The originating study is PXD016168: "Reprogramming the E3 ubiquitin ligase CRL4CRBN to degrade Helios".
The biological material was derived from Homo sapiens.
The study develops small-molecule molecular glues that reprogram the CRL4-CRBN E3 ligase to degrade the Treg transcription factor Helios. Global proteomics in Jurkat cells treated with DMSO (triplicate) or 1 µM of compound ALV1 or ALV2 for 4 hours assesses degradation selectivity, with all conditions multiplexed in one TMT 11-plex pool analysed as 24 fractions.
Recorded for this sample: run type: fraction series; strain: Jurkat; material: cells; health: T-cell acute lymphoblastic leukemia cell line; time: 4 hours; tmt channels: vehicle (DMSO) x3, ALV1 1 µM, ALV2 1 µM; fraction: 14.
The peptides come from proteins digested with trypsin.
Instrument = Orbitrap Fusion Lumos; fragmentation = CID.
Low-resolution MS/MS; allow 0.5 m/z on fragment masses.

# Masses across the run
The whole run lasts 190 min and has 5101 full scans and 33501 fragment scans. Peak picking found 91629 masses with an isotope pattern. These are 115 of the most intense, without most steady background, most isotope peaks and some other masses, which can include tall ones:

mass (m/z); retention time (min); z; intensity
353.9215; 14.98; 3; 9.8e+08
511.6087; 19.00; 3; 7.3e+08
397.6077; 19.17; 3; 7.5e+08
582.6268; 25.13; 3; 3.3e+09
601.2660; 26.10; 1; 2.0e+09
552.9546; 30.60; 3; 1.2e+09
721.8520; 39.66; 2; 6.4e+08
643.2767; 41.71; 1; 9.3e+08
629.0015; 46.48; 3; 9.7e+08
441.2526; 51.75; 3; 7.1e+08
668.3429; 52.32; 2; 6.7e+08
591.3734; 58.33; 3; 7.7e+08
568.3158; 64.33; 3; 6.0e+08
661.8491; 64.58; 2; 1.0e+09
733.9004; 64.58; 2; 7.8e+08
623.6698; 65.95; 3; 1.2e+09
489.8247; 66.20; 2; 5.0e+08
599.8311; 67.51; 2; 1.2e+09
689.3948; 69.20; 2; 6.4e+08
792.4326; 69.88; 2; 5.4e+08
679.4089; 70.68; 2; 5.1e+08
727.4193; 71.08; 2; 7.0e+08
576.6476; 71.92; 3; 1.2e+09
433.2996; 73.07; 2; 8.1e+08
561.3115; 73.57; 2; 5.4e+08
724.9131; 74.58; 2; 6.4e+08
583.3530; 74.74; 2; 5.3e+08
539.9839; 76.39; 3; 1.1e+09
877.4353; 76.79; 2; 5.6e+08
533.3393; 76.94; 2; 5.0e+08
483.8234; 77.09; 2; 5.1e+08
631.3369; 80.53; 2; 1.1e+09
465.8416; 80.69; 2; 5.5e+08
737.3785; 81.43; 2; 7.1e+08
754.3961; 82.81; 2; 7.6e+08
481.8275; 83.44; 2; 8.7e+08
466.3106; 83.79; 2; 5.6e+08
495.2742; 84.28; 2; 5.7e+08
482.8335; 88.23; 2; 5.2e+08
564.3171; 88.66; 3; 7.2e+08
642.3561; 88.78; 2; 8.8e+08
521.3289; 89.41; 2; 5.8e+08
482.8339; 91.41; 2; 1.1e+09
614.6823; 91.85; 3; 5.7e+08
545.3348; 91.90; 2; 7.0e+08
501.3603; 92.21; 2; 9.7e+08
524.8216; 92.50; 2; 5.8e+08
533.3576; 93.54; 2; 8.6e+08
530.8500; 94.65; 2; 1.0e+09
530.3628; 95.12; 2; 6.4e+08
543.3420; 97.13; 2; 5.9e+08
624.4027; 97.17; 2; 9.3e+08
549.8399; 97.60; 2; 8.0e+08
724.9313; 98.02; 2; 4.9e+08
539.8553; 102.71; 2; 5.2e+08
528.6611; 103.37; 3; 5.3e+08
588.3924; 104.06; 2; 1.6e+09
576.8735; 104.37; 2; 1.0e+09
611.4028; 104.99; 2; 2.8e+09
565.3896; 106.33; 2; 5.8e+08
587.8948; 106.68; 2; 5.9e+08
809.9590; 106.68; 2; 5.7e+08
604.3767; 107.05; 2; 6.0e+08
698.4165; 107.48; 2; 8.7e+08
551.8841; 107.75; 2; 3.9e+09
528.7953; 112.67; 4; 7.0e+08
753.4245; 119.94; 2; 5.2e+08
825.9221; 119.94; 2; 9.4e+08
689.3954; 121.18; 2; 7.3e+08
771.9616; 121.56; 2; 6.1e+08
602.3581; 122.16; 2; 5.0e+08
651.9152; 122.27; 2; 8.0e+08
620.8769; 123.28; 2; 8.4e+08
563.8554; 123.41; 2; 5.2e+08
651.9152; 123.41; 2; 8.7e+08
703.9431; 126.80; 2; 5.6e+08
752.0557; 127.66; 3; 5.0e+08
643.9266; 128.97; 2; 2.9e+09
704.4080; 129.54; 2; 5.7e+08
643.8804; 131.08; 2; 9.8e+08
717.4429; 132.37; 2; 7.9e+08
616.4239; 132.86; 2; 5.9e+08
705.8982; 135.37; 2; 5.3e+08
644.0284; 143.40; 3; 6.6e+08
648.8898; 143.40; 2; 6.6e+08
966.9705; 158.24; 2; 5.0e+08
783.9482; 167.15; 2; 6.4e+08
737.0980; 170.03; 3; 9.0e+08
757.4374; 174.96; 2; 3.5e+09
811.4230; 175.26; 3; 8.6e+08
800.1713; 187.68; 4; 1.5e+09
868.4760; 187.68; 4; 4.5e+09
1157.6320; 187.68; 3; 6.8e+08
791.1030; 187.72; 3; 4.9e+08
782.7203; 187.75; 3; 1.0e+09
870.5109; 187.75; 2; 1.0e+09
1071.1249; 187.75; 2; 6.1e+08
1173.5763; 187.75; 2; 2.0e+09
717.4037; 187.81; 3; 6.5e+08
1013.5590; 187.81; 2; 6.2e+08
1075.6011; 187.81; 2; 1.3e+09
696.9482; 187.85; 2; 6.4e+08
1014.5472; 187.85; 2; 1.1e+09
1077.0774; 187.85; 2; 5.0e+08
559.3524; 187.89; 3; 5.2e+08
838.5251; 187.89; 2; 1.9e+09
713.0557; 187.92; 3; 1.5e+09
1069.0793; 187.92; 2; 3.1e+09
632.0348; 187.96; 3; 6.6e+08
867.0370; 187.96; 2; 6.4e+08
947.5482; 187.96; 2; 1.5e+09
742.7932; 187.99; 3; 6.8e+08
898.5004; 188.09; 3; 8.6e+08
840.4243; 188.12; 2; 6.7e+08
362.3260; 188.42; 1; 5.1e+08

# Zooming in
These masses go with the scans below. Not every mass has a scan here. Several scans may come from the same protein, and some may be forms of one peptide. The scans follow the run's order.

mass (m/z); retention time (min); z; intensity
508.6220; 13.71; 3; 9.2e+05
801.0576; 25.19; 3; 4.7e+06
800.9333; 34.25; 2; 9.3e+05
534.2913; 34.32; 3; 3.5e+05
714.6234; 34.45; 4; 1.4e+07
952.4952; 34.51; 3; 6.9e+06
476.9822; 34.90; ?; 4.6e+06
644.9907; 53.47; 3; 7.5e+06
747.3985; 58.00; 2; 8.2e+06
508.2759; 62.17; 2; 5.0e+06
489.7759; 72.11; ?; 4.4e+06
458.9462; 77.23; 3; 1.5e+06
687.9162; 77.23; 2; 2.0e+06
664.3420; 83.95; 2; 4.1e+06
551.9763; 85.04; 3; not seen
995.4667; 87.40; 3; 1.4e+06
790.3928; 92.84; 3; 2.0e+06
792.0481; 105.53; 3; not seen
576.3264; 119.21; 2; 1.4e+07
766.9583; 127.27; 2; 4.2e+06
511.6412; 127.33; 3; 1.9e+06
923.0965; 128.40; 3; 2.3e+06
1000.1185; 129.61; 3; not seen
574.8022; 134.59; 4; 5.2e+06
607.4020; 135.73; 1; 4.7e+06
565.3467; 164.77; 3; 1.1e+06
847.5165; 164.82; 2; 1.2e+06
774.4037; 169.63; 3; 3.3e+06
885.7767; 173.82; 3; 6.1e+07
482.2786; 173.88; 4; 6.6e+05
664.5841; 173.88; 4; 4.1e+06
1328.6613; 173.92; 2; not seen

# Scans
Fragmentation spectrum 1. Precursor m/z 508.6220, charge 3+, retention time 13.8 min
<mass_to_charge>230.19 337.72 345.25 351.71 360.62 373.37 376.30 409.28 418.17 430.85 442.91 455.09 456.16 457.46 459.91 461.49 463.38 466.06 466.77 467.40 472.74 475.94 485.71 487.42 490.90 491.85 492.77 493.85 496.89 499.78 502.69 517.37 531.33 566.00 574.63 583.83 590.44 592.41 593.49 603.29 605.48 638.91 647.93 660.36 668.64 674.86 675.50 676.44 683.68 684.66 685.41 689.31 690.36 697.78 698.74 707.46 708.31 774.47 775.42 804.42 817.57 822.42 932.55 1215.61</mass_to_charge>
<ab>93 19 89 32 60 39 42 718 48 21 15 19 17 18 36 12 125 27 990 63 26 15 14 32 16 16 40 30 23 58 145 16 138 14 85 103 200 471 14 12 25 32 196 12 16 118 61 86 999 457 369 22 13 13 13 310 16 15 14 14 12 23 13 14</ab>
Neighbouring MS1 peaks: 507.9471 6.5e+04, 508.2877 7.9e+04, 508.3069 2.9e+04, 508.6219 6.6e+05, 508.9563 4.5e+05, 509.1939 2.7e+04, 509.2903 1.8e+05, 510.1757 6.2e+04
Fragment ions: y1 376.30; y2 463.38; y3 592.41; y4 707.46; y5 822.42; y6(2+) 590.44; b1 345.25; b2(2+) 351.71; b3(2+) 409.28; b4 932.55; b4(2+) 466.77; b5(2+) 531.33; b6(2+) 574.63; parent-18(3+) 502.69; y3 M+1 593.49; y4 M+1 708.31
Proposed peptide: [TMT6plex]-DK[TMT6plex]DDESK[TMT6plex]
Estimated confidence: 99%
Protein: SWI/SNF-related matrix-associated actin-dependent regulator of chromatin subfamily A member 4 (SMARCA4, P51532)

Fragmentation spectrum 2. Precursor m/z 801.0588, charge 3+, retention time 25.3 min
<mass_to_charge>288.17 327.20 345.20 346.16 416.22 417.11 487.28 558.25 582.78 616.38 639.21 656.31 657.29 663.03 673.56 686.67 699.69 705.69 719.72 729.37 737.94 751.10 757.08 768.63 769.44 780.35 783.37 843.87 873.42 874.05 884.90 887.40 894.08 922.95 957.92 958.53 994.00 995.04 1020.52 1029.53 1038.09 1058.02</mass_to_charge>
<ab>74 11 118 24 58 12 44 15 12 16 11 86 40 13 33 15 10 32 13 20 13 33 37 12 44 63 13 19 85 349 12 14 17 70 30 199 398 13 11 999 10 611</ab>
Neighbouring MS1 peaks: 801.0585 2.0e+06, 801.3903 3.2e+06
Fragment ions: y3 288.17; y4 345.20; y5 416.22; b10(2+) 673.56; b19(2+) 1058.02; y5 M+1 417.11
Proposed peptide: [TMT6plex]-QEEPPPGPQRPDQSAAAAGPGD
Estimated confidence: 99%
Protein: Telomerase RNA component interacting RNase (TRIR, Q9BQ61)

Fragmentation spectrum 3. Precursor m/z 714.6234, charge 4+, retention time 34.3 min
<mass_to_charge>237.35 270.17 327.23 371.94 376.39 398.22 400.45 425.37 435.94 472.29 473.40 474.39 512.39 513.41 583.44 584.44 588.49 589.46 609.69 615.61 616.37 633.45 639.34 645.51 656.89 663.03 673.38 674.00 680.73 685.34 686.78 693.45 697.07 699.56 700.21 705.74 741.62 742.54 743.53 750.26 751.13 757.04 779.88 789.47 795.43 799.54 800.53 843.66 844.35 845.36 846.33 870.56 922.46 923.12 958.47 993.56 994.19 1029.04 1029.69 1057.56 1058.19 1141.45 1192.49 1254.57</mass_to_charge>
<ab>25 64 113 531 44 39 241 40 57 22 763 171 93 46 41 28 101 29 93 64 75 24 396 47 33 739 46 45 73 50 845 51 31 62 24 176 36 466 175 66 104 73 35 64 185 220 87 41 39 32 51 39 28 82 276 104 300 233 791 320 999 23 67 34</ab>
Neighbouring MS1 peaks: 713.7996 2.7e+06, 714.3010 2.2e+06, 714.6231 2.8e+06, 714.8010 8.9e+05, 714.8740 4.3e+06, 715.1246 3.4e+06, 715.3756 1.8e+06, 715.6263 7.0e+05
Against scan 2, the neutral mass is about 454.31 Da heavier. Recurring here: scan 2's b19(2+). Moved by the same mass: that scan's y3 to 742.54 (y5 here), y4 to 799.54 (y6 here), y5 to 870.56 (y7 here).
Fragment ions: y1 376.39; y2 473.40; y2(2+) 237.35; y3 588.49; y4 645.51; y5 742.54; y5(2+) 371.94; y6 799.54; y6(2+) 400.45; y7 870.56; y7(2+) 435.94; b3 616.37; b13(2+) 843.66; b15(2+) 922.46; b16(2+) 958.47; b17(2+) 993.56; b18(2+) 1029.04; b19(2+) 1057.56; y2 M+1 474.39; y3 M+1 589.46; y5 M+1 743.53; y6 M+1 800.53
Proposed peptide: [TMT6plex]-QEEPPPGPQRPDQSAAAAGPGDPK[TMT6plex]
Estimated confidence: 99%
Protein: Telomerase RNA component interacting RNase (TRIR, Q9BQ61)

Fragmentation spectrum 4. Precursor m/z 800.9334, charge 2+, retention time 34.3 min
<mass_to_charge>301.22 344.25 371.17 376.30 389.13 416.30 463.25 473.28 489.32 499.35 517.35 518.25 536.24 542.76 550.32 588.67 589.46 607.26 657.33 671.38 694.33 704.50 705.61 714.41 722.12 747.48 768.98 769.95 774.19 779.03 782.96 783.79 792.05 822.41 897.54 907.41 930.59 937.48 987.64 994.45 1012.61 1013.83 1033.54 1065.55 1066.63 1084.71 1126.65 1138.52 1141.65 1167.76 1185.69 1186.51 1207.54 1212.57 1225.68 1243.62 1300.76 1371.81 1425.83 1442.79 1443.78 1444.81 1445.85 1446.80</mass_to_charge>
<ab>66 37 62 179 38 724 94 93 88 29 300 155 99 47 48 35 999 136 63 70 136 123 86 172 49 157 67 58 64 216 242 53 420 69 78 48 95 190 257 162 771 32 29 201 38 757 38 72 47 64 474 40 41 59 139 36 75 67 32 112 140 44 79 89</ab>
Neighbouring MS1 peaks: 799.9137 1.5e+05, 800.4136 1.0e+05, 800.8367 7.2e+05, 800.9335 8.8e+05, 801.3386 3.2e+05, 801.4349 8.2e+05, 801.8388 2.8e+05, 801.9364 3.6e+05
Fragment ions: y1 376.30; y4 589.46; y5 704.50; y7 930.59; y8 987.64; y9 1084.71; y10 1185.69; y11 1300.76; b1 301.22; b2 416.30; b3 517.35; b5 671.38; b7 897.54; b8 1012.61; b10 1126.65; b11 1225.68; y10-18 1167.76; b3-18 499.35; b8-18 994.45; a3 489.32; parent-18(2+) 792.05; y10 M+1 1186.51
Proposed peptide: [TMT6plex]-ADTPGPEDGGVK[TMT6plex]
Estimated confidence: 99%
Protein: Histone-lysine N-methyltransferase 2D (KMT2D, O14686)

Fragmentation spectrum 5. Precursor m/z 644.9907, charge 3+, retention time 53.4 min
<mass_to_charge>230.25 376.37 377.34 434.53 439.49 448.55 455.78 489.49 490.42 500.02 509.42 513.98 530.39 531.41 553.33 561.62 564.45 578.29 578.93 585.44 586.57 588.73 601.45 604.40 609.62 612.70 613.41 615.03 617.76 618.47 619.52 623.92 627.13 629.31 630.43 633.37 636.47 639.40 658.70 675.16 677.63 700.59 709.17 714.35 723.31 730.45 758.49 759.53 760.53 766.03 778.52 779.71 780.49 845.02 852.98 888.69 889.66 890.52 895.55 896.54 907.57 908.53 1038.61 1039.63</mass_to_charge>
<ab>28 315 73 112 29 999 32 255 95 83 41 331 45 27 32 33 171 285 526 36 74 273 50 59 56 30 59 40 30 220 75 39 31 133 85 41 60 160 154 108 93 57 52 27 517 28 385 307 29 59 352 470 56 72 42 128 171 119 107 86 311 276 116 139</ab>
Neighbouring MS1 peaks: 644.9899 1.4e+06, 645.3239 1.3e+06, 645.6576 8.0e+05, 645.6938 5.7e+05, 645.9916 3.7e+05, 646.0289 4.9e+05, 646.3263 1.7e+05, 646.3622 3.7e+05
Fragment ions: y1 376.37; y2 489.49; y3 618.47; y4 778.52; y5 907.57; y6 1038.61; y7(2+) 588.73; b4 530.39; b5 629.31; b6 758.49; b7 895.55; b7(2+) 448.55; b8(2+) 513.98; b9(2+) 578.29; b10(2+) 658.70; b12(2+) 779.71; parent-18(3+) 639.40; y1 M+1 377.34; y2 M+1 490.42; y3 M+1 619.52
Proposed peptide: [TMT6plex]-GEGGVEHMEC[Carbamidomethyl]EIK[TMT6plex]
Estimated confidence: 99%
Protein: Histone-lysine N-methyltransferase 2D (KMT2D, O14686)

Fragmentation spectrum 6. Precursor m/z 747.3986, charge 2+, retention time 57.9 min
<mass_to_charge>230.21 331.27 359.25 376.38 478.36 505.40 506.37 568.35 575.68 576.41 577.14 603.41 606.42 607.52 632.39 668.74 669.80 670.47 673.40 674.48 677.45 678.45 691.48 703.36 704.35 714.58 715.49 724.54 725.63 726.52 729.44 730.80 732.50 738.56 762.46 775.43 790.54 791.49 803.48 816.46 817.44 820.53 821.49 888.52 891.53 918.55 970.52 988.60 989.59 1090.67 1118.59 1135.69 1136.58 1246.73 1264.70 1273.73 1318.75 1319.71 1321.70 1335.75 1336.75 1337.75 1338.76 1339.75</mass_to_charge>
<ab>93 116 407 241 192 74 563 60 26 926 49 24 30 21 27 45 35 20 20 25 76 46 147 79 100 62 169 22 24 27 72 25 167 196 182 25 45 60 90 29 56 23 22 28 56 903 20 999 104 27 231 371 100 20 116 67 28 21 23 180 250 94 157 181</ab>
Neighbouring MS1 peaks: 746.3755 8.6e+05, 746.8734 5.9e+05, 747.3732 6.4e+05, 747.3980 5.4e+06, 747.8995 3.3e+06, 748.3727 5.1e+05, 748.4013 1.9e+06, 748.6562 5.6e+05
Fragment ions: y1 376.38; y2 505.40; y3 576.41; y4 691.48; y5 762.46; y6 891.53; y7 988.60; y8 1135.69; y8(2+) 568.35; b1 359.25; b2 506.37; b3 603.41; b4 732.50; b5 803.48; b6 918.55; b7 989.59; b8 1118.59; y4-18 673.40; y4-17 674.48; y7-18 970.52; b4-18 714.58; a1 331.27; a2 478.36; a8 1090.67; parent-18(2+) 738.56; y8 M+1 1136.58
Proposed peptide: [TMT6plex]-EFPEADAEK[TMT6plex]
Estimated confidence: 99%
Protein: Histone-lysine N-methyltransferase 2D (KMT2D, O14686)

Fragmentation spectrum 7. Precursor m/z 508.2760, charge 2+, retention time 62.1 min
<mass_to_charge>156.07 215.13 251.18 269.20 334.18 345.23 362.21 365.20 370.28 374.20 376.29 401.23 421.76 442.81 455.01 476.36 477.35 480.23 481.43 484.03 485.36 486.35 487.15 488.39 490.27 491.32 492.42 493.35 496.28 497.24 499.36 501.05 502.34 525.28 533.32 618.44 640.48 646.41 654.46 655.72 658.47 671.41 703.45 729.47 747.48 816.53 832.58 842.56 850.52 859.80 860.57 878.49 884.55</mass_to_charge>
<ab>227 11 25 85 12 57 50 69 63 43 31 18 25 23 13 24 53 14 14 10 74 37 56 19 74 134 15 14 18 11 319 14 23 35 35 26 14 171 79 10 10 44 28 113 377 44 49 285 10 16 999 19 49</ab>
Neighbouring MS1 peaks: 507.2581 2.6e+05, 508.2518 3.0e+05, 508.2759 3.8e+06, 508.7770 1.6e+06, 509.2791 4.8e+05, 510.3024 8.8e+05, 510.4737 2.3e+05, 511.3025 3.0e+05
Fragment ions: y1 156.07; y2 269.20; y3 370.28; y6 671.41; b1 345.23; b2 476.36; b3 533.32; b4 646.41; b5 747.48; b6 860.57; y2-18 251.18; b5-18 729.47; b6-18 842.56; a4 618.44; a6 832.58; parent-18(2+) 499.36
Proposed peptide: [TMT6plex]-DMGITLH
Estimated confidence: 99%
Protein: Sec1 family domain-containing protein 1 (SCFD1, Q8WVM8)

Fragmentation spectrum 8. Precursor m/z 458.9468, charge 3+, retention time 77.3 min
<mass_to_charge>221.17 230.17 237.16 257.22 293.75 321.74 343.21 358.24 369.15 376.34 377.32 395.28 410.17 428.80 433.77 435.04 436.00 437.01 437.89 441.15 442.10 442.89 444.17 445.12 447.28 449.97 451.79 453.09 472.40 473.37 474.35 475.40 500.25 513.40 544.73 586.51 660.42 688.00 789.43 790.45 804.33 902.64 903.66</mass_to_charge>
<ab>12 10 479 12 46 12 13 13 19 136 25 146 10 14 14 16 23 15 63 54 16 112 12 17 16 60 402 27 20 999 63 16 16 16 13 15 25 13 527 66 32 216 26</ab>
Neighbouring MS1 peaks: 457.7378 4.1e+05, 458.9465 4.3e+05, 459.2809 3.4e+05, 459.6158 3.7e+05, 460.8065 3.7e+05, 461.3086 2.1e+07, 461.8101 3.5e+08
Fragment ions: y1 376.34; y2 473.37; y2(2+) 237.16; y3(2+) 293.75; b4 660.42; b5 789.43; b5(2+) 395.28; b6 902.64; b6(2+) 451.79; b6-18(2+) 442.89; parent-18(3+) 453.09; y1 M+1 377.32; y2 M+1 474.35; b5 M+1 790.45; b6 M+1 903.66
Proposed peptide: [TMT6plex]-ISTEELPK[TMT6plex]
Estimated confidence: 99%
Protein: Histone-lysine N-methyltransferase 2D (KMT2D, O14686)

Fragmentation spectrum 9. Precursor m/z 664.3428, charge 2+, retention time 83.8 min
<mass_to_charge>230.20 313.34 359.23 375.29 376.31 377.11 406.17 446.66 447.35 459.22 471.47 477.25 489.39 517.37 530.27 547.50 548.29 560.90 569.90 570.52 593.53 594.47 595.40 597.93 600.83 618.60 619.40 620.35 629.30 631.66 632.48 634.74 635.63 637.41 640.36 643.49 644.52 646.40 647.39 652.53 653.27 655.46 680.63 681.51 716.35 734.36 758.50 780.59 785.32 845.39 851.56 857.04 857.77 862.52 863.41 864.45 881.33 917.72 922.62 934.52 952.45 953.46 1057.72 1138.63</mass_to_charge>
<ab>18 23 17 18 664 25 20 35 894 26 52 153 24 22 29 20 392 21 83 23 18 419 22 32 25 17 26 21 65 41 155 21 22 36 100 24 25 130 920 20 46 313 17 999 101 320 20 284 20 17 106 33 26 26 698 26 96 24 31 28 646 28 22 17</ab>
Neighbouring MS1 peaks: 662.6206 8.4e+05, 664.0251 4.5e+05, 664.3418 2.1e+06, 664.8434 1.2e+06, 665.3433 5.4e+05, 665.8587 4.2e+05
Fragment ions: y1 376.31; y2 447.35; y3 594.47; y4 681.51; y5 780.59; y6 851.56; y7 922.62; y9(2+) 569.90; b3 406.17; b4 477.25; b5 548.29; b6 647.39; b7 734.36; b8 881.33; b9 952.45; b4-18 459.22; b5-18 530.27; b6-18 629.30; b7-18 716.35; b8-18 863.41; b9-18 934.52; a6 619.40; parent-18(2+) 655.46; y3 M+1 595.40; b8-18 M+1 864.45; b9 M+1 953.46
Proposed peptide: [Acetyl]-M[Oxidation]TDAAVSFAK[TMT6plex]
Estimated confidence: 99%
Protein: ADP/ATP translocase 2 (SLC25A5, P05141)

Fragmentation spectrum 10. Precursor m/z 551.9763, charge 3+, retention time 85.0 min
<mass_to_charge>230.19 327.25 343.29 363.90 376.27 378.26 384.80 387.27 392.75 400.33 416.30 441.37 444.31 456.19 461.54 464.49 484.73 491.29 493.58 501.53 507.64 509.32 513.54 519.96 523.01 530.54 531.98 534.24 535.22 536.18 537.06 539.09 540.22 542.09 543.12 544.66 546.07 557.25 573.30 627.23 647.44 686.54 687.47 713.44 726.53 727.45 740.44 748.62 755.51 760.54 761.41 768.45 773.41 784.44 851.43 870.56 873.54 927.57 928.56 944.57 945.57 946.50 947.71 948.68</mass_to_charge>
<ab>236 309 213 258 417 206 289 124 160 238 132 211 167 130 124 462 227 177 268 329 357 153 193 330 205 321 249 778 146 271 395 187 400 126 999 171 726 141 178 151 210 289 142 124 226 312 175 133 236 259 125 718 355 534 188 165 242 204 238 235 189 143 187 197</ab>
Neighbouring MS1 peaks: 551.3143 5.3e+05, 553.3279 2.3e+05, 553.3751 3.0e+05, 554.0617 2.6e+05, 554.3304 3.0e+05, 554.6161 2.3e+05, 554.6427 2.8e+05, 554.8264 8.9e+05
Fragment ions: y4 540.22; y6 768.45; y6(2+) 384.80; y7(2+) 441.37; y8(2+) 484.73; b1 343.29; b3 573.30; b4 686.54; b5 773.41; b11(2+) 740.44; b5-18 755.51; parent-18(3+) 546.07; b4 M+1 687.47
Proposed peptide: [TMT6plex]-LETLSLNNN[Deamidated]HLR
Estimated confidence: 40%
Competing matches: [TMT6plex]-LETLSLN[Deamidated]NNHLR (prob. 35%); [TMT6plex]-LETLSLNN[Deamidated]NHLR (prob. 20%)
Protein: Leucine-rich repeat-containing protein 57 (LRRC57, Q8N9N7)

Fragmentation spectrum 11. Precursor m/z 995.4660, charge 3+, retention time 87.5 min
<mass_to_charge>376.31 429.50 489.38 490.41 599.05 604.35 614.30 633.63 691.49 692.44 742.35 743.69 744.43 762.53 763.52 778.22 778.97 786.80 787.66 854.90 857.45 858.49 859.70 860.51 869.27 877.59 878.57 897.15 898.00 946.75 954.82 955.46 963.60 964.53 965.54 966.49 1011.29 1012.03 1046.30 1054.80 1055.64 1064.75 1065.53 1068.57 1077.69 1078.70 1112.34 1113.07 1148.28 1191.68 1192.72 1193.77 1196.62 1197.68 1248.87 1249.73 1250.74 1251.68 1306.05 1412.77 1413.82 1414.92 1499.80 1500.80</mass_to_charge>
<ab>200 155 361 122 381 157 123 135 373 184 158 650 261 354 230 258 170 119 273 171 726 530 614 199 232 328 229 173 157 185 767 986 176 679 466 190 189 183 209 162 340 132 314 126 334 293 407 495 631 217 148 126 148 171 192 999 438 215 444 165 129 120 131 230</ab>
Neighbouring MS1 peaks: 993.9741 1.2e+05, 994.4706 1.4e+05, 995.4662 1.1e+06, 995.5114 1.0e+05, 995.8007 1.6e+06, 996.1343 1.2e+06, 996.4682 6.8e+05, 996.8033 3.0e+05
Fragment ions: y1 376.31; y2 489.38; y3 604.35; y4 691.49; y5 762.53; y6 877.59; y7 964.53; y8 1077.69; y9 1192.72; y10 1249.73; y11 1412.77; y12 1499.80; y18(2+) 1064.75; b3 614.30; b4 742.35; b5 857.45; b5(2+) 429.50; b8 1196.62; b8(2+) 599.05; b11(2+) 743.69; b12(2+) 786.80; b14(2+) 897.15; b15(2+) 954.82; b16(2+) 1011.29; b17(2+) 1054.80; b18(2+) 1112.34; b21(2+) 1248.87; y5-18 744.43; y2 M+1 490.41; y4 M+1 692.44; y6 M+1 878.57; y7 M+1 965.54; y9 M+1 1193.77; y10 M+1 1250.74; y11 M+1 1413.82
Proposed peptide: [TMT6plex]-C[Carbamidomethyl]SHQDPIESSDSYGDLSDASDLK[TMT6plex]
Estimated confidence: 99%
Protein: POZ-, AT hook-, and zinc finger-containing protein 1 (PATZ1, Q9HBE1)

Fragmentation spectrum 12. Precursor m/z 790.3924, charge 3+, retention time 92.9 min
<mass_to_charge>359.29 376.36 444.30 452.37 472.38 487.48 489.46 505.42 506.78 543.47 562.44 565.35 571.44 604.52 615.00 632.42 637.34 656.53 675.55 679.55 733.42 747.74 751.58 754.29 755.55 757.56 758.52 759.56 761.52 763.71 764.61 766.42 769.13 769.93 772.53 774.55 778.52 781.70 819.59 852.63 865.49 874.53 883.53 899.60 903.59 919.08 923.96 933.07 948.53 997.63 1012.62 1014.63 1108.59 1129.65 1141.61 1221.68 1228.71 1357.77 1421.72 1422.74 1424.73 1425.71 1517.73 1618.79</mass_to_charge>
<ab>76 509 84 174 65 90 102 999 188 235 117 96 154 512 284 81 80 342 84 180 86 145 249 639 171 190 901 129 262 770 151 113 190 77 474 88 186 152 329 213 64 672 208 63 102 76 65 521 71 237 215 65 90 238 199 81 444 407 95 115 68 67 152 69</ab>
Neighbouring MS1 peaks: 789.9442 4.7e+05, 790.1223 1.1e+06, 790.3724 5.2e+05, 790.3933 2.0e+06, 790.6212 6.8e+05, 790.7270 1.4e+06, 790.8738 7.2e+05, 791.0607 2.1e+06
Fragment ions: y1 376.36; y2 505.42; y3 604.52; y4 751.58; y5 852.63; y6 1012.62; y7 1141.61; y7(2+) 571.44; b2 444.30; b3 543.47; b4 656.53; b6 899.60; b7 1014.63; b8 1129.65; b8(2+) 565.35; b9 1228.71; b9(2+) 615.00; b10 1357.77; b10(2+) 679.55; b11 1517.73; b12 1618.79; b13(2+) 883.53; b14(2+) 933.07; y1-17 359.29; y2-18 487.48; y4-18 733.42; b13-18(2+) 874.53; b14-18(2+) 923.96; b7-17 or b15(2+) 997.63
Proposed peptide: [TMT6plex]-DVVIQDDDVEC[Carbamidomethyl]TM[Oxidation]VEK[TMT6plex]
Estimated confidence: 99%
Protein: Protein kinase C alpha type (PRKCA, P17252) (or a close relative)

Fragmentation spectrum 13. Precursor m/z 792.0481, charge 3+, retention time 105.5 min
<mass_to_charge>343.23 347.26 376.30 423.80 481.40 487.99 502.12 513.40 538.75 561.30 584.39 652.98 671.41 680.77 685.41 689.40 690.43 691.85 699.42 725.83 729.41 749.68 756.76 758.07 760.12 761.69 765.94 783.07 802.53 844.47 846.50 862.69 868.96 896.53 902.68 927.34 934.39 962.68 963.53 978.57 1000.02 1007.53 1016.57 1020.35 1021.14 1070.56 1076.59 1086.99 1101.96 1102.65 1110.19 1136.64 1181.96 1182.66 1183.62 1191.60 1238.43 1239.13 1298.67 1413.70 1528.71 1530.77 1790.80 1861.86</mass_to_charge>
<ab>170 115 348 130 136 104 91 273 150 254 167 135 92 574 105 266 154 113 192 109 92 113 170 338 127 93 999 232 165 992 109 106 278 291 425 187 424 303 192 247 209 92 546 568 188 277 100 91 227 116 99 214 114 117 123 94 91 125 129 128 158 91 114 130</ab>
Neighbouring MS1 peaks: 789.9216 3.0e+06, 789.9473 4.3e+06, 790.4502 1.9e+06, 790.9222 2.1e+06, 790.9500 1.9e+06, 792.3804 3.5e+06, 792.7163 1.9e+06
Fragment ions: y1 376.30; y2 513.40; y3 584.39; y4 699.42; y5 846.50; y5(2+) 423.80; y6(2+) 481.40; y7 1076.59; y7(2+) 538.75; y8 1191.60; y9(2+) 652.98; y11 1530.77; y11(2+) 765.94; y15(2+) 1016.57; b1 343.23; b4 729.41; b5 844.47; b7 1070.56; b8 1183.62; b9 1298.67; b10 1413.70; b11 1528.71; b13 1790.80; b14 1861.86; b15(2+) 1000.02; y15-18(2+) 1007.53
Proposed peptide: [TMT6plex]-LPC[Carbamidomethyl]EDPELDDDFDAHK[TMT6plex]
Estimated confidence: 99%
Protein: Histone-lysine N-methyltransferase 2D (KMT2D, O14686)

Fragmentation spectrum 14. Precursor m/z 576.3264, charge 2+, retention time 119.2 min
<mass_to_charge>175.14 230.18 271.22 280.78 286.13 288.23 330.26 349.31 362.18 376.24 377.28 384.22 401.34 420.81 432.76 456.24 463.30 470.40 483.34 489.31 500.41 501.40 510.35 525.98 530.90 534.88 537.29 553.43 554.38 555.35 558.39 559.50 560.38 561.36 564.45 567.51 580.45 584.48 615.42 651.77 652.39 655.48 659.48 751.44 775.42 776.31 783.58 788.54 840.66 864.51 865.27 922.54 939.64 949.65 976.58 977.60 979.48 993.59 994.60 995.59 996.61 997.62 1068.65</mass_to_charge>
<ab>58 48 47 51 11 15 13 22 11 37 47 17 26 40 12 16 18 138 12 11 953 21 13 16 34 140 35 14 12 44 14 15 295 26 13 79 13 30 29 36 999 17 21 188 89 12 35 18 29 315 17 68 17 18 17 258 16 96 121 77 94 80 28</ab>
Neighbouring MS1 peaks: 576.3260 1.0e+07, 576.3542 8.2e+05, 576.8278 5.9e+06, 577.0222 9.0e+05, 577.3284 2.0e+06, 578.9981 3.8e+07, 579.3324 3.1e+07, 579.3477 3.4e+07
Fragment ions: y1 175.14; y2 288.23; y3 401.34; y4 500.41; y5 615.42; y6 775.42; b1 377.28; b2 537.29; b3 652.39; b4 751.44; b5 864.51; b6 977.60; y2-17 271.22; a1 349.31; parent-18(2+) 567.51; y4 M+1 501.40; y6 M+1 776.31
Proposed peptide: [TMT6plex]-FC[Carbamidomethyl]DVLLR
Estimated confidence: 99%
Protein: POZ-, AT hook-, and zinc finger-containing protein 1 (PATZ1, Q9HBE1)

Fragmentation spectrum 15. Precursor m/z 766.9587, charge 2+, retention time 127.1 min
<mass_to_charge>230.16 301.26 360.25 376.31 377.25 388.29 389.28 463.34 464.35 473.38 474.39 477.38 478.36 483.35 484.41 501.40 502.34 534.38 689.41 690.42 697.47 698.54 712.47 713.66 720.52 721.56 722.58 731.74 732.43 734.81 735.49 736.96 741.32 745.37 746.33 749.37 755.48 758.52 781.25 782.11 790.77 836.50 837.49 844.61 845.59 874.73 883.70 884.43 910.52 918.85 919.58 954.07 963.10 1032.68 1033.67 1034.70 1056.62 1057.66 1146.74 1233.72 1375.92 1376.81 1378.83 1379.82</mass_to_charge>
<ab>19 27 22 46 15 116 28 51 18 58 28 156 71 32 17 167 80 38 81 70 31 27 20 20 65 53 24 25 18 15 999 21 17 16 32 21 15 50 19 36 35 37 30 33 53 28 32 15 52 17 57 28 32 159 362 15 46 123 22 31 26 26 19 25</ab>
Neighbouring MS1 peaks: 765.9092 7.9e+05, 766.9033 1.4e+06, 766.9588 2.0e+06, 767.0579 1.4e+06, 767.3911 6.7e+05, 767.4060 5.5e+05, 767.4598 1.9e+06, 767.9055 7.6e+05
Fragment ions: y1 376.31; y2 477.38; y4 689.41; y5 836.50; y7 1032.68; b1 301.26; b2 388.29; b3 501.40; b5 697.47; b6 844.61; b8 1056.62; b3-18 483.35; a2 360.25; a3 473.38; y1 M+1 377.25; b2 M+1 389.28
Proposed peptide: [TMT6plex]-ASIPVFPDTK[TMT6plex]
Estimated confidence: 99%
Protein: Histone-lysine N-methyltransferase 2D (KMT2D, O14686)

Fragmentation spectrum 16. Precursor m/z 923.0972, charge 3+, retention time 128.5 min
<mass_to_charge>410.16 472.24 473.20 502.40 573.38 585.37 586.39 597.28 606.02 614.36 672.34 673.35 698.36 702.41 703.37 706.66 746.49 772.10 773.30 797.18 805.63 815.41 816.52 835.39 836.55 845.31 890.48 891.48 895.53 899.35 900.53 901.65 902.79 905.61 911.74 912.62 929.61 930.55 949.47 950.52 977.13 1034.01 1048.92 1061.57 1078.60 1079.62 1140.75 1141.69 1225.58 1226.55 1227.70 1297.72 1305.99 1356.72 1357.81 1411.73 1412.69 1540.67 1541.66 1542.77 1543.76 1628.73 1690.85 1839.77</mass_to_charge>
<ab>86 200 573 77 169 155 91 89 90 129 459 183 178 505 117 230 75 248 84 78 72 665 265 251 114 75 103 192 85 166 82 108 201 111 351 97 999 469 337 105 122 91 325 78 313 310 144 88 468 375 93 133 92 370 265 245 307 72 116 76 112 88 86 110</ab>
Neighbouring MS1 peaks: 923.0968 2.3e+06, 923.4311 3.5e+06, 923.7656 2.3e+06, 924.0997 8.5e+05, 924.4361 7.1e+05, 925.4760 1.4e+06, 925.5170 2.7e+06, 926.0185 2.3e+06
Fragment ions: y3 472.24; y4 585.37; y5 672.34; y6 835.39; y7 949.47; y8 1078.60; y9 1225.58; y10 1411.73; y11 1540.67; y15(2+) 977.13; b4 502.40; b5 573.38; b6 702.41; b7 815.41; b8 929.61; b10 1140.75; b11(2+) 614.36; b12 1356.72; b13 1542.77; b13(2+) 772.10; b14(2+) 845.31; b17(2+) 1048.92; y8-17 1061.57; y12-18(2+) 805.63; y5 M+1 673.35; b6 M+1 703.37; b7 M+1 816.52; y6 M+1 836.55; b8 M+1 930.55; y7 M+1 950.52; b10 M+1 1141.69; y9 M+1 1226.55; b12 M+1 1357.81
Proposed peptide: [TMT6plex]-GAGSAELNPNSEWFENYSLC[Carbamidomethyl]HR
Estimated confidence: 99%
Protein: Histone-lysine N-methyltransferase 2D (KMT2D, O14686)

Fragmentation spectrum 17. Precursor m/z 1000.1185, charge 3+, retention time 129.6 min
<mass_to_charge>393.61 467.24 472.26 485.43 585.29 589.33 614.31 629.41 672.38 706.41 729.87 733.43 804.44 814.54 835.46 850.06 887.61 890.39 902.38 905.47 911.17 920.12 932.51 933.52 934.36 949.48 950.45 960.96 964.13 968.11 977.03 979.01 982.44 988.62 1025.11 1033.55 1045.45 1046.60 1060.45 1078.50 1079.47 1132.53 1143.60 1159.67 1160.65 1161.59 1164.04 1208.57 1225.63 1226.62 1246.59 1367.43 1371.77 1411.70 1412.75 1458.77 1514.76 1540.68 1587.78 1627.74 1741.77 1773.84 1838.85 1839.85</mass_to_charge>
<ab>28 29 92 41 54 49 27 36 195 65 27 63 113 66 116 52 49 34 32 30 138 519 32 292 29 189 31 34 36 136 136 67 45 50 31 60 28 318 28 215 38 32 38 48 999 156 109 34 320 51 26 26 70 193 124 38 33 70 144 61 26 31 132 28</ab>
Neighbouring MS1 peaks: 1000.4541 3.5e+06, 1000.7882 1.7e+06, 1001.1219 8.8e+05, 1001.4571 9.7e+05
Relative to scan 16, this peptide measures about 231.06 Da heavier. Recurring here: scan 16's y5, y6, y7, y8, y9, y10, y11 and y15(2+). Moved by the same mass: that scan's b4 to 733.43 (b6 here), b5 to 804.44 (b7 here), b6 to 933.52 (b8 here), b7 to 1046.60 (b9 here), b8 to 1160.65 (b10 here).
Fragment ions: y3 472.26; y4 585.29; y5 672.38; y6 835.46; y7 949.48; y8 1078.50; y9 1225.63; y10 1411.70; y10(2+) 706.41; y11 1540.68; y12 1627.74; y12(2+) 814.54; y13 1741.77; y14 1838.85; y14(2+) 920.12; y15(2+) 977.03; y16(2+) 1033.55; b4 589.33; b6 733.43; b7 804.44; b8 933.52; b9 1046.60; b10 1160.65; b12 1371.77; b13 1458.77; b13(2+) 729.87; b14 1587.78; b15 1773.84; b15(2+) 887.61; b16(2+) 960.96; b19(2+) 1164.04; y7-17 932.51; y8-18 1060.45; y9-17 1208.57; y14-18(2+) 911.17; y15-18(2+) 968.11; b10-17 1143.60; a8 905.47; b8 M+1 934.36; y7 M+1 950.45; y8 M+1 1079.47; b10 M+1 1161.59; y9 M+1 1226.62; y14 M+1 1839.85
Proposed peptide: [TMT6plex]-AC[Carbamidomethyl]GAGSAELNPNSEWFENYSLC[Carbamidomethyl]HR
Estimated confidence: 99%
Protein: Histone-lysine N-methyltransferase 2D (KMT2D, O14686)

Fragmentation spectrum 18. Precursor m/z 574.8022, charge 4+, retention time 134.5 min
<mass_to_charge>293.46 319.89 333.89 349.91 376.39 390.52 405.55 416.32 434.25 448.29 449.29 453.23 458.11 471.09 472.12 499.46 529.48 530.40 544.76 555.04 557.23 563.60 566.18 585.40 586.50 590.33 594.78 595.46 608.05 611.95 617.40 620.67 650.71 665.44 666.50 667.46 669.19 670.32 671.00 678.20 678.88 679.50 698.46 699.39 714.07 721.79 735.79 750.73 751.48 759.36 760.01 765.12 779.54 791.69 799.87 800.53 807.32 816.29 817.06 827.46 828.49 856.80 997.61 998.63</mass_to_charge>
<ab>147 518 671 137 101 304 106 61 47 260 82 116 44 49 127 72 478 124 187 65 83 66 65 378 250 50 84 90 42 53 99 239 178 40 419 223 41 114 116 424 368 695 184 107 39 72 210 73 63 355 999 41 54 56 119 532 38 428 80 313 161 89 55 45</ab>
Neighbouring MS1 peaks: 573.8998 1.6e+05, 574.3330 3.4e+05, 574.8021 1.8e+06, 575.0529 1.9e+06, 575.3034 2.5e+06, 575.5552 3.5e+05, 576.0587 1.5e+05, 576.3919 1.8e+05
Fragment ions: y3 448.29; y4 585.40; y4(2+) 293.46; y5 698.46; y5(2+) 349.91; y6 827.46; y8 997.61; y8(2+) 499.46; y9(2+) 563.60; y10(2+) 620.67; y11(2+) 678.20; y12(2+) 759.36; y13(2+) 816.29; b1 416.32; b3 666.50; b3(2+) 333.89; b4 779.54; b4(2+) 390.52; b5(2+) 472.12; b8(2+) 650.71; b9(2+) 678.88; b10(2+) 735.79; b11(2+) 799.87; b12(2+) 856.80; b13(3+) 617.40; b2 or b6(2+) 529.48; y3 M+1 449.29; b3 M+1 667.46; y5 M+1 699.39; y6 M+1 828.49
Proposed peptide: [TMT6plex]-WLHIYDNQGIELHC[Carbamidomethyl]IR
Estimated confidence: 99%
Protein: WD repeat-containing protein 46 (WDR46, O15213)

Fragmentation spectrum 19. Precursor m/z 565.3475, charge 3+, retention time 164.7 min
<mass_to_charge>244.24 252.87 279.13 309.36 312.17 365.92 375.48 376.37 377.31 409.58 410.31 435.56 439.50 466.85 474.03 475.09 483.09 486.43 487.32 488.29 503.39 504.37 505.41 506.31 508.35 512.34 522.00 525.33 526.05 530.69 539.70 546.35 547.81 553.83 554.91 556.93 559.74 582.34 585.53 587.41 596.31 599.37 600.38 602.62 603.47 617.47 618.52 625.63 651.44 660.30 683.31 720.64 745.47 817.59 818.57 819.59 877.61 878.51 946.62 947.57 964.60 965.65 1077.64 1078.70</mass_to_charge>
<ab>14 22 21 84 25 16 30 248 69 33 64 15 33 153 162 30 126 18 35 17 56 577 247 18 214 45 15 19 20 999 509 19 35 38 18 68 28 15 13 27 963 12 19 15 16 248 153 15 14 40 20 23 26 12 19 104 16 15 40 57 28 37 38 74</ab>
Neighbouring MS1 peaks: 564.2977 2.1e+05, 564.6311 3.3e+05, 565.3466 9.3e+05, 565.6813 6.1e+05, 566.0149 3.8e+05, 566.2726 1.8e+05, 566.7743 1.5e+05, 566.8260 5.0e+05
Fragment ions: y1 376.37; y2 504.37; y2(2+) 252.87; y3 617.47; y3(2+) 309.36; y5(2+) 409.58; b5(2+) 375.48; b6(2+) 439.50; b7 964.60; b7(2+) 483.09; b8 1077.64; b8(2+) 539.70; b9(2+) 596.31; y2-17 487.32; b7-18 946.62; b7-17 947.57; b8-18(2+) 530.69; y1 M+1 377.31; y2 M+1 505.41
Proposed peptide: [TMT6plex]-TITGFQSLIQK[TMT6plex]
Estimated confidence: 99%
Protein: Myotubularin-related protein 10 (MTMR10, Q9NXD2)

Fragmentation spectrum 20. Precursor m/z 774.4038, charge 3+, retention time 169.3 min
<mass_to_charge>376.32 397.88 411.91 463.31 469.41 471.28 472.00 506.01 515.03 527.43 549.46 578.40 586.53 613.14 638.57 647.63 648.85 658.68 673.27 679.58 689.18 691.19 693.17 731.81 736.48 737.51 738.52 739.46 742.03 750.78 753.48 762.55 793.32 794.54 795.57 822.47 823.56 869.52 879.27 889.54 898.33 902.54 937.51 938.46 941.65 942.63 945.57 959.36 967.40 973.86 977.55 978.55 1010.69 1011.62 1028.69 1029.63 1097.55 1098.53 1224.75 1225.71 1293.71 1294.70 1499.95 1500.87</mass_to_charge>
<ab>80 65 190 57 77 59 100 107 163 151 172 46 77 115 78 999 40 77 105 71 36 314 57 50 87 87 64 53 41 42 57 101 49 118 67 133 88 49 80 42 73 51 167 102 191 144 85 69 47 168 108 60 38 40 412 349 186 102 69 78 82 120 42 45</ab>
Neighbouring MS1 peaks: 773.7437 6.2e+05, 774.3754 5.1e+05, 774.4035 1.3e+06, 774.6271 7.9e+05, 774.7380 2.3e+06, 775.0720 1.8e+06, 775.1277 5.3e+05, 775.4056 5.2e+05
Fragment ions: y1 376.32; y2 463.31; y3 578.40; y5 822.47; y5(2+) 411.91; y6 937.51; y6(2+) 469.41; y7 1097.55; y7(2+) 549.46; y9 1293.71; y9(2+) 647.63; y10(2+) 691.19; b3 527.43; b5 737.51; b6 794.54; b7 941.65; b8 1028.69; b8(2+) 515.03; b10 1224.75; b10(2+) 613.14; b11(2+) 693.17; b12 1499.95; b16(2+) 973.86; y15-18(2+) 945.57; b8-18 1010.69; b8-18(2+) 506.01; b6 M+1 795.57; y5 M+1 823.56; y6 M+1 938.46; b7 M+1 942.63; y7 M+1 1098.53; b12 M+1 1500.87
Proposed peptide: [TMT6plex]-SPLPLGFSPVC[Carbamidomethyl]DPM[Oxidation]DSK[TMT6plex]
Estimated confidence: 99%
Protein: Multivesicular body subunit 12A (MVB12A, Q96EY5)

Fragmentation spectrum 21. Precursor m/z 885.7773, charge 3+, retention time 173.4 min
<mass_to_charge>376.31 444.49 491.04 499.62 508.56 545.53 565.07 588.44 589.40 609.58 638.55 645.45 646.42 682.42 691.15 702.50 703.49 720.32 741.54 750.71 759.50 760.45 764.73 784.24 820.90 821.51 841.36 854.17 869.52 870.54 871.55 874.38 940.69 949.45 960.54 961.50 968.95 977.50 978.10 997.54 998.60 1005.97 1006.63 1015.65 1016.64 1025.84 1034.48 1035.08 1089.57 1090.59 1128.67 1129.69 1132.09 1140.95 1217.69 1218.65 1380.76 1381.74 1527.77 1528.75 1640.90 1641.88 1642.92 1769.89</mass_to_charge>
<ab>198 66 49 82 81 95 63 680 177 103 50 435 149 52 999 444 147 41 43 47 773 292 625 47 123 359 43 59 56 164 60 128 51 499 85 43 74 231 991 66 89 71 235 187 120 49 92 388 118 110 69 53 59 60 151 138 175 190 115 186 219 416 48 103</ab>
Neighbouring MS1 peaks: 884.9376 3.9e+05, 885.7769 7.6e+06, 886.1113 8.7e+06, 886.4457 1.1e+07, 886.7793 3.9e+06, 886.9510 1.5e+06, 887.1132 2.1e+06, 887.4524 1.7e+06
Fragment ions: y1 376.31; y3 588.44; y4 645.45; y5 702.50; y6 759.50; y7(2+) 444.49; y8 1015.65; y8(2+) 508.56; y9 1128.67; y9(2+) 565.07; y10(2+) 638.55; y12(2+) 784.24; b6 960.54; b7 1089.57; b7(2+) 545.53; b8 1217.69; b8(2+) 609.58; b9 1380.76; b9(2+) 691.15; b10 1527.77; b10(2+) 764.73; b11 1640.90; b11(2+) 820.90; b13(2+) 949.45; b14(2+) 977.50; b15(2+) 1005.97; b16(2+) 1034.48; y6-18 741.54; y7-18 869.52; y7-17 870.54; y8-17 998.60; y3 M+1 589.40; y4 M+1 646.42; y5 M+1 703.49; y6 M+1 760.45; y7-17 M+1 871.55; b6 M+1 961.50; y8 M+1 1016.64; y9 M+1 1129.69; b8 M+1 1218.65; b9 M+1 1381.74
Proposed peptide: [TMT6plex]-IDC[Carbamidomethyl]DNLEQYFIQQGGGPDK[TMT6plex]
Estimated confidence: 99%
Protein: ATP-dependent RNA helicase DDX1 (DDX1, Q92499)

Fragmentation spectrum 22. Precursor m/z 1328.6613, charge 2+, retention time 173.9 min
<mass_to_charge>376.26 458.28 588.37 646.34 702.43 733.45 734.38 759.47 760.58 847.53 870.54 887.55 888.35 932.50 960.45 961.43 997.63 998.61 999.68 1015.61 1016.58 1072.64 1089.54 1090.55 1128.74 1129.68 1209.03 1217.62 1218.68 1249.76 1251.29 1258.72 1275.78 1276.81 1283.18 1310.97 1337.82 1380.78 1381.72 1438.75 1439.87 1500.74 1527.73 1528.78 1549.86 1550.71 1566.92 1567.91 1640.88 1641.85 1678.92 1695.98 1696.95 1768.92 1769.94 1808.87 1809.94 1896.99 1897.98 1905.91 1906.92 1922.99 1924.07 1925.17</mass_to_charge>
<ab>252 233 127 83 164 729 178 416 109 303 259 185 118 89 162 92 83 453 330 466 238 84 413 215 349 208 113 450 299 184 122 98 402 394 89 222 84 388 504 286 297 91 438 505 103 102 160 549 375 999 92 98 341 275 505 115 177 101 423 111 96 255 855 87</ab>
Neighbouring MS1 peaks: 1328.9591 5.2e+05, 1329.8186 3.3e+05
Fragment ions: y1 376.26; y3 588.37; y5 702.43; y6 759.47; y7 887.55; y8 1015.61; y9 1128.74; y10 1275.78; y11 1438.75; y12 1566.92; y13 1695.98; y14 1808.87; y15 1922.99; b2 458.28; b4 733.45; b5 847.53; b6 960.45; b7 1089.54; b8 1217.62; b9 1380.78; b10 1527.73; b11 1640.88; b12 1768.92; b13 1896.99; y7-17 870.54; y8-18 997.63; y8-17 998.61; y10-17 1258.72; y12-17 1549.86; y13-17 1678.92; b7-17 1072.64; a6 932.50; b4 M+1 734.38; y6 M+1 760.58; b6 M+1 961.43; y8-17 M+1 999.68; y8 M+1 1016.58; b7 M+1 1090.55; y9 M+1 1129.68; b8 M+1 1218.68; y10 M+1 1276.81; y11 M+1 1439.87; b10 M+1 1528.78; y12-17 M+1 1550.71
Proposed peptide: [TMT6plex]-IDC[Carbamidomethyl]DNLEQYFIQQGGGPDK[TMT6plex] selected as M+1
Estimated confidence: 99%
Protein: ATP-dependent RNA helicase DDX1 (DDX1, Q92499)

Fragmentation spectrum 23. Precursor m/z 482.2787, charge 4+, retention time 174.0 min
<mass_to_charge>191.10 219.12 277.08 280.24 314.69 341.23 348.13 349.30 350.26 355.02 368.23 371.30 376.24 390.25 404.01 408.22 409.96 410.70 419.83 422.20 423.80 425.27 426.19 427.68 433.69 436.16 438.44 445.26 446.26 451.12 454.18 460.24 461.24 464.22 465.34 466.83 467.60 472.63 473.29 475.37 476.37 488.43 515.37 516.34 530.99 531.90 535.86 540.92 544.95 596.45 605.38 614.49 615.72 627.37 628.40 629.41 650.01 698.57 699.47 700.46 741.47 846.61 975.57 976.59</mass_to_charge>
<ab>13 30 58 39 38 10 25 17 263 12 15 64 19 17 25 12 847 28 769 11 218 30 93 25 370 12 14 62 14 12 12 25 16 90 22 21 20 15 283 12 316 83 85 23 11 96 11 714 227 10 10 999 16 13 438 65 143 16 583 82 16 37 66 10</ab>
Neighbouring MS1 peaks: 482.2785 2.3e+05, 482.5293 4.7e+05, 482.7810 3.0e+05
Fragment ions: y4(2+) 371.30; y5(2+) 419.83; y6(2+) 476.37; y7(2+) 540.92; y8(2+) 614.49; y8(3+) 409.96; y9(2+) 650.01; y9(3+) 433.69; b3 515.37; b4 628.40; b5 699.47; b5(2+) 350.26; b6 846.61; b6(2+) 423.80; b7 975.57; b7(2+) 488.43; b8(2+) 544.95; y7-18(2+) 531.90; b3 M+1 516.34; b4 M+1 629.41; b5 M+1 700.46; b7 M+1 976.59
Proposed peptide: [TMT6plex]-DLGLAFEIPPHMK[TMT6plex]
Estimated confidence: 99%
Protein: ATP-dependent RNA helicase DDX1 (DDX1, Q92499)

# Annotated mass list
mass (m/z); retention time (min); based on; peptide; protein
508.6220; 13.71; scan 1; [TMT6plex]-DK[TMT6plex]DDESK[TMT6plex]; SMARCA4
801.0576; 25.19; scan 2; [TMT6plex]-QEEPPPGPQRPDQSAAAAGPGD; TRIR
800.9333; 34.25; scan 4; [TMT6plex]-ADTPGPEDGGVK[TMT6plex]; KMT2D
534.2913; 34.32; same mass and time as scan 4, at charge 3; [TMT6plex]-ADTPGPEDGGVK[TMT6plex]; KMT2D
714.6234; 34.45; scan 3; [TMT6plex]-QEEPPPGPQRPDQSAAAAGPGDPK[TMT6plex]; TRIR
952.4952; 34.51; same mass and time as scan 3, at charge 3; [TMT6plex]-QEEPPPGPQRPDQSAAAAGPGDPK[TMT6plex]; TRIR
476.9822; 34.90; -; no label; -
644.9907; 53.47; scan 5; [TMT6plex]-GEGGVEHMEC[Carbamidomethyl]EIK[TMT6plex]; KMT2D
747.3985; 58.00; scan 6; [TMT6plex]-EFPEADAEK[TMT6plex]; KMT2D
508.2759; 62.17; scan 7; [TMT6plex]-DMGITLH; SCFD1
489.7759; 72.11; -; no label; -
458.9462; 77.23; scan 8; [TMT6plex]-ISTEELPK[TMT6plex]; KMT2D
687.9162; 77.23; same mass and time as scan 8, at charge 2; [TMT6plex]-ISTEELPK[TMT6plex]; KMT2D
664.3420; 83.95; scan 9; [Acetyl]-M[Oxidation]TDAAVSFAK[TMT6plex]; SLC25A5
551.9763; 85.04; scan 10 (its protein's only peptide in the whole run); [TMT6plex]-LETLSLNNN[Deamidated]HLR (site uncertain); LRRC57 (rests on one peptide)
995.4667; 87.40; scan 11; [TMT6plex]-C[Carbamidomethyl]SHQDPIESSDSYGDLSDASDLK[TMT6plex]; PATZ1
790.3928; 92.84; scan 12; [TMT6plex]-DVVIQDDDVEC[Carbamidomethyl]TM[Oxidation]VEK[TMT6plex]; PRKCA (or a close relative)
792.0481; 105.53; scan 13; [TMT6plex]-LPC[Carbamidomethyl]EDPELDDDFDAHK[TMT6plex]; KMT2D
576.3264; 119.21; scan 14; [TMT6plex]-FC[Carbamidomethyl]DVLLR; PATZ1
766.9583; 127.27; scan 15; [TMT6plex]-ASIPVFPDTK[TMT6plex]; KMT2D
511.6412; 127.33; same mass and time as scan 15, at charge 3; [TMT6plex]-ASIPVFPDTK[TMT6plex]; KMT2D
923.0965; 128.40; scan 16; [TMT6plex]-GAGSAELNPNSEWFENYSLC[Carbamidomethyl]HR; KMT2D
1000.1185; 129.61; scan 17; [TMT6plex]-AC[Carbamidomethyl]GAGSAELNPNSEWFENYSLC[Carbamidomethyl]HR; KMT2D
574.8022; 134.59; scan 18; [TMT6plex]-WLHIYDNQGIELHC[Carbamidomethyl]IR; WDR46
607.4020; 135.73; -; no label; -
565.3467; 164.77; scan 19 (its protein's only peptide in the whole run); [TMT6plex]-TITGFQSLIQK[TMT6plex]; MTMR10 (rests on one peptide)
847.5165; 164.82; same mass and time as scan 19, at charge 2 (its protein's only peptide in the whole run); [TMT6plex]-TITGFQSLIQK[TMT6plex]; MTMR10 (rests on one peptide)
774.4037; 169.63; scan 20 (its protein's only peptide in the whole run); [TMT6plex]-SPLPLGFSPVC[Carbamidomethyl]DPM[Oxidation]DSK[TMT6plex]; MVB12A (rests on one peptide)
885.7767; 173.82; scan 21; [TMT6plex]-IDC[Carbamidomethyl]DNLEQYFIQQGGGPDK[TMT6plex]; DDX1
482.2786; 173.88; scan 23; [TMT6plex]-DLGLAFEIPPHMK[TMT6plex]; DDX1
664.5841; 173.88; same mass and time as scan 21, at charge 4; [TMT6plex]-IDC[Carbamidomethyl]DNLEQYFIQQGGGPDK[TMT6plex]; DDX1
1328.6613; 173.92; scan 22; [TMT6plex]-IDC[Carbamidomethyl]DNLEQYFIQQGGGPDK[TMT6plex] selected as M+1; DDX1

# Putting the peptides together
- Scans 2 and 3: 2 peptides of Telomerase RNA component interacting RNase (TRIR, Q9BQ61). These scans cover residues 81-104 of its 176 residues.
- Scans 4, 5, 6, 8, 13, 15, 16 and 17: 8 peptides of Histone-lysine N-methyltransferase 2D (KMT2D, O14686). These scans cover residues 325-348, 1653-1665, 1841-1852, 1878-1885, 2986-3001, 3555-3563 and 4747-4756 of its 5537 residues.
- Scans 11 and 14: 2 peptides of POZ-, AT hook-, and zinc finger-containing protein 1 (PATZ1, Q9HBE1). These scans cover residues 40-46 and 553-575 of its 687 residues.
- Scans 21, 22 and 23: 2 peptides of ATP-dependent RNA helicase DDX1 (DDX1, Q92499). These scans cover residues 211-223 and 517-535 of its 740 residues.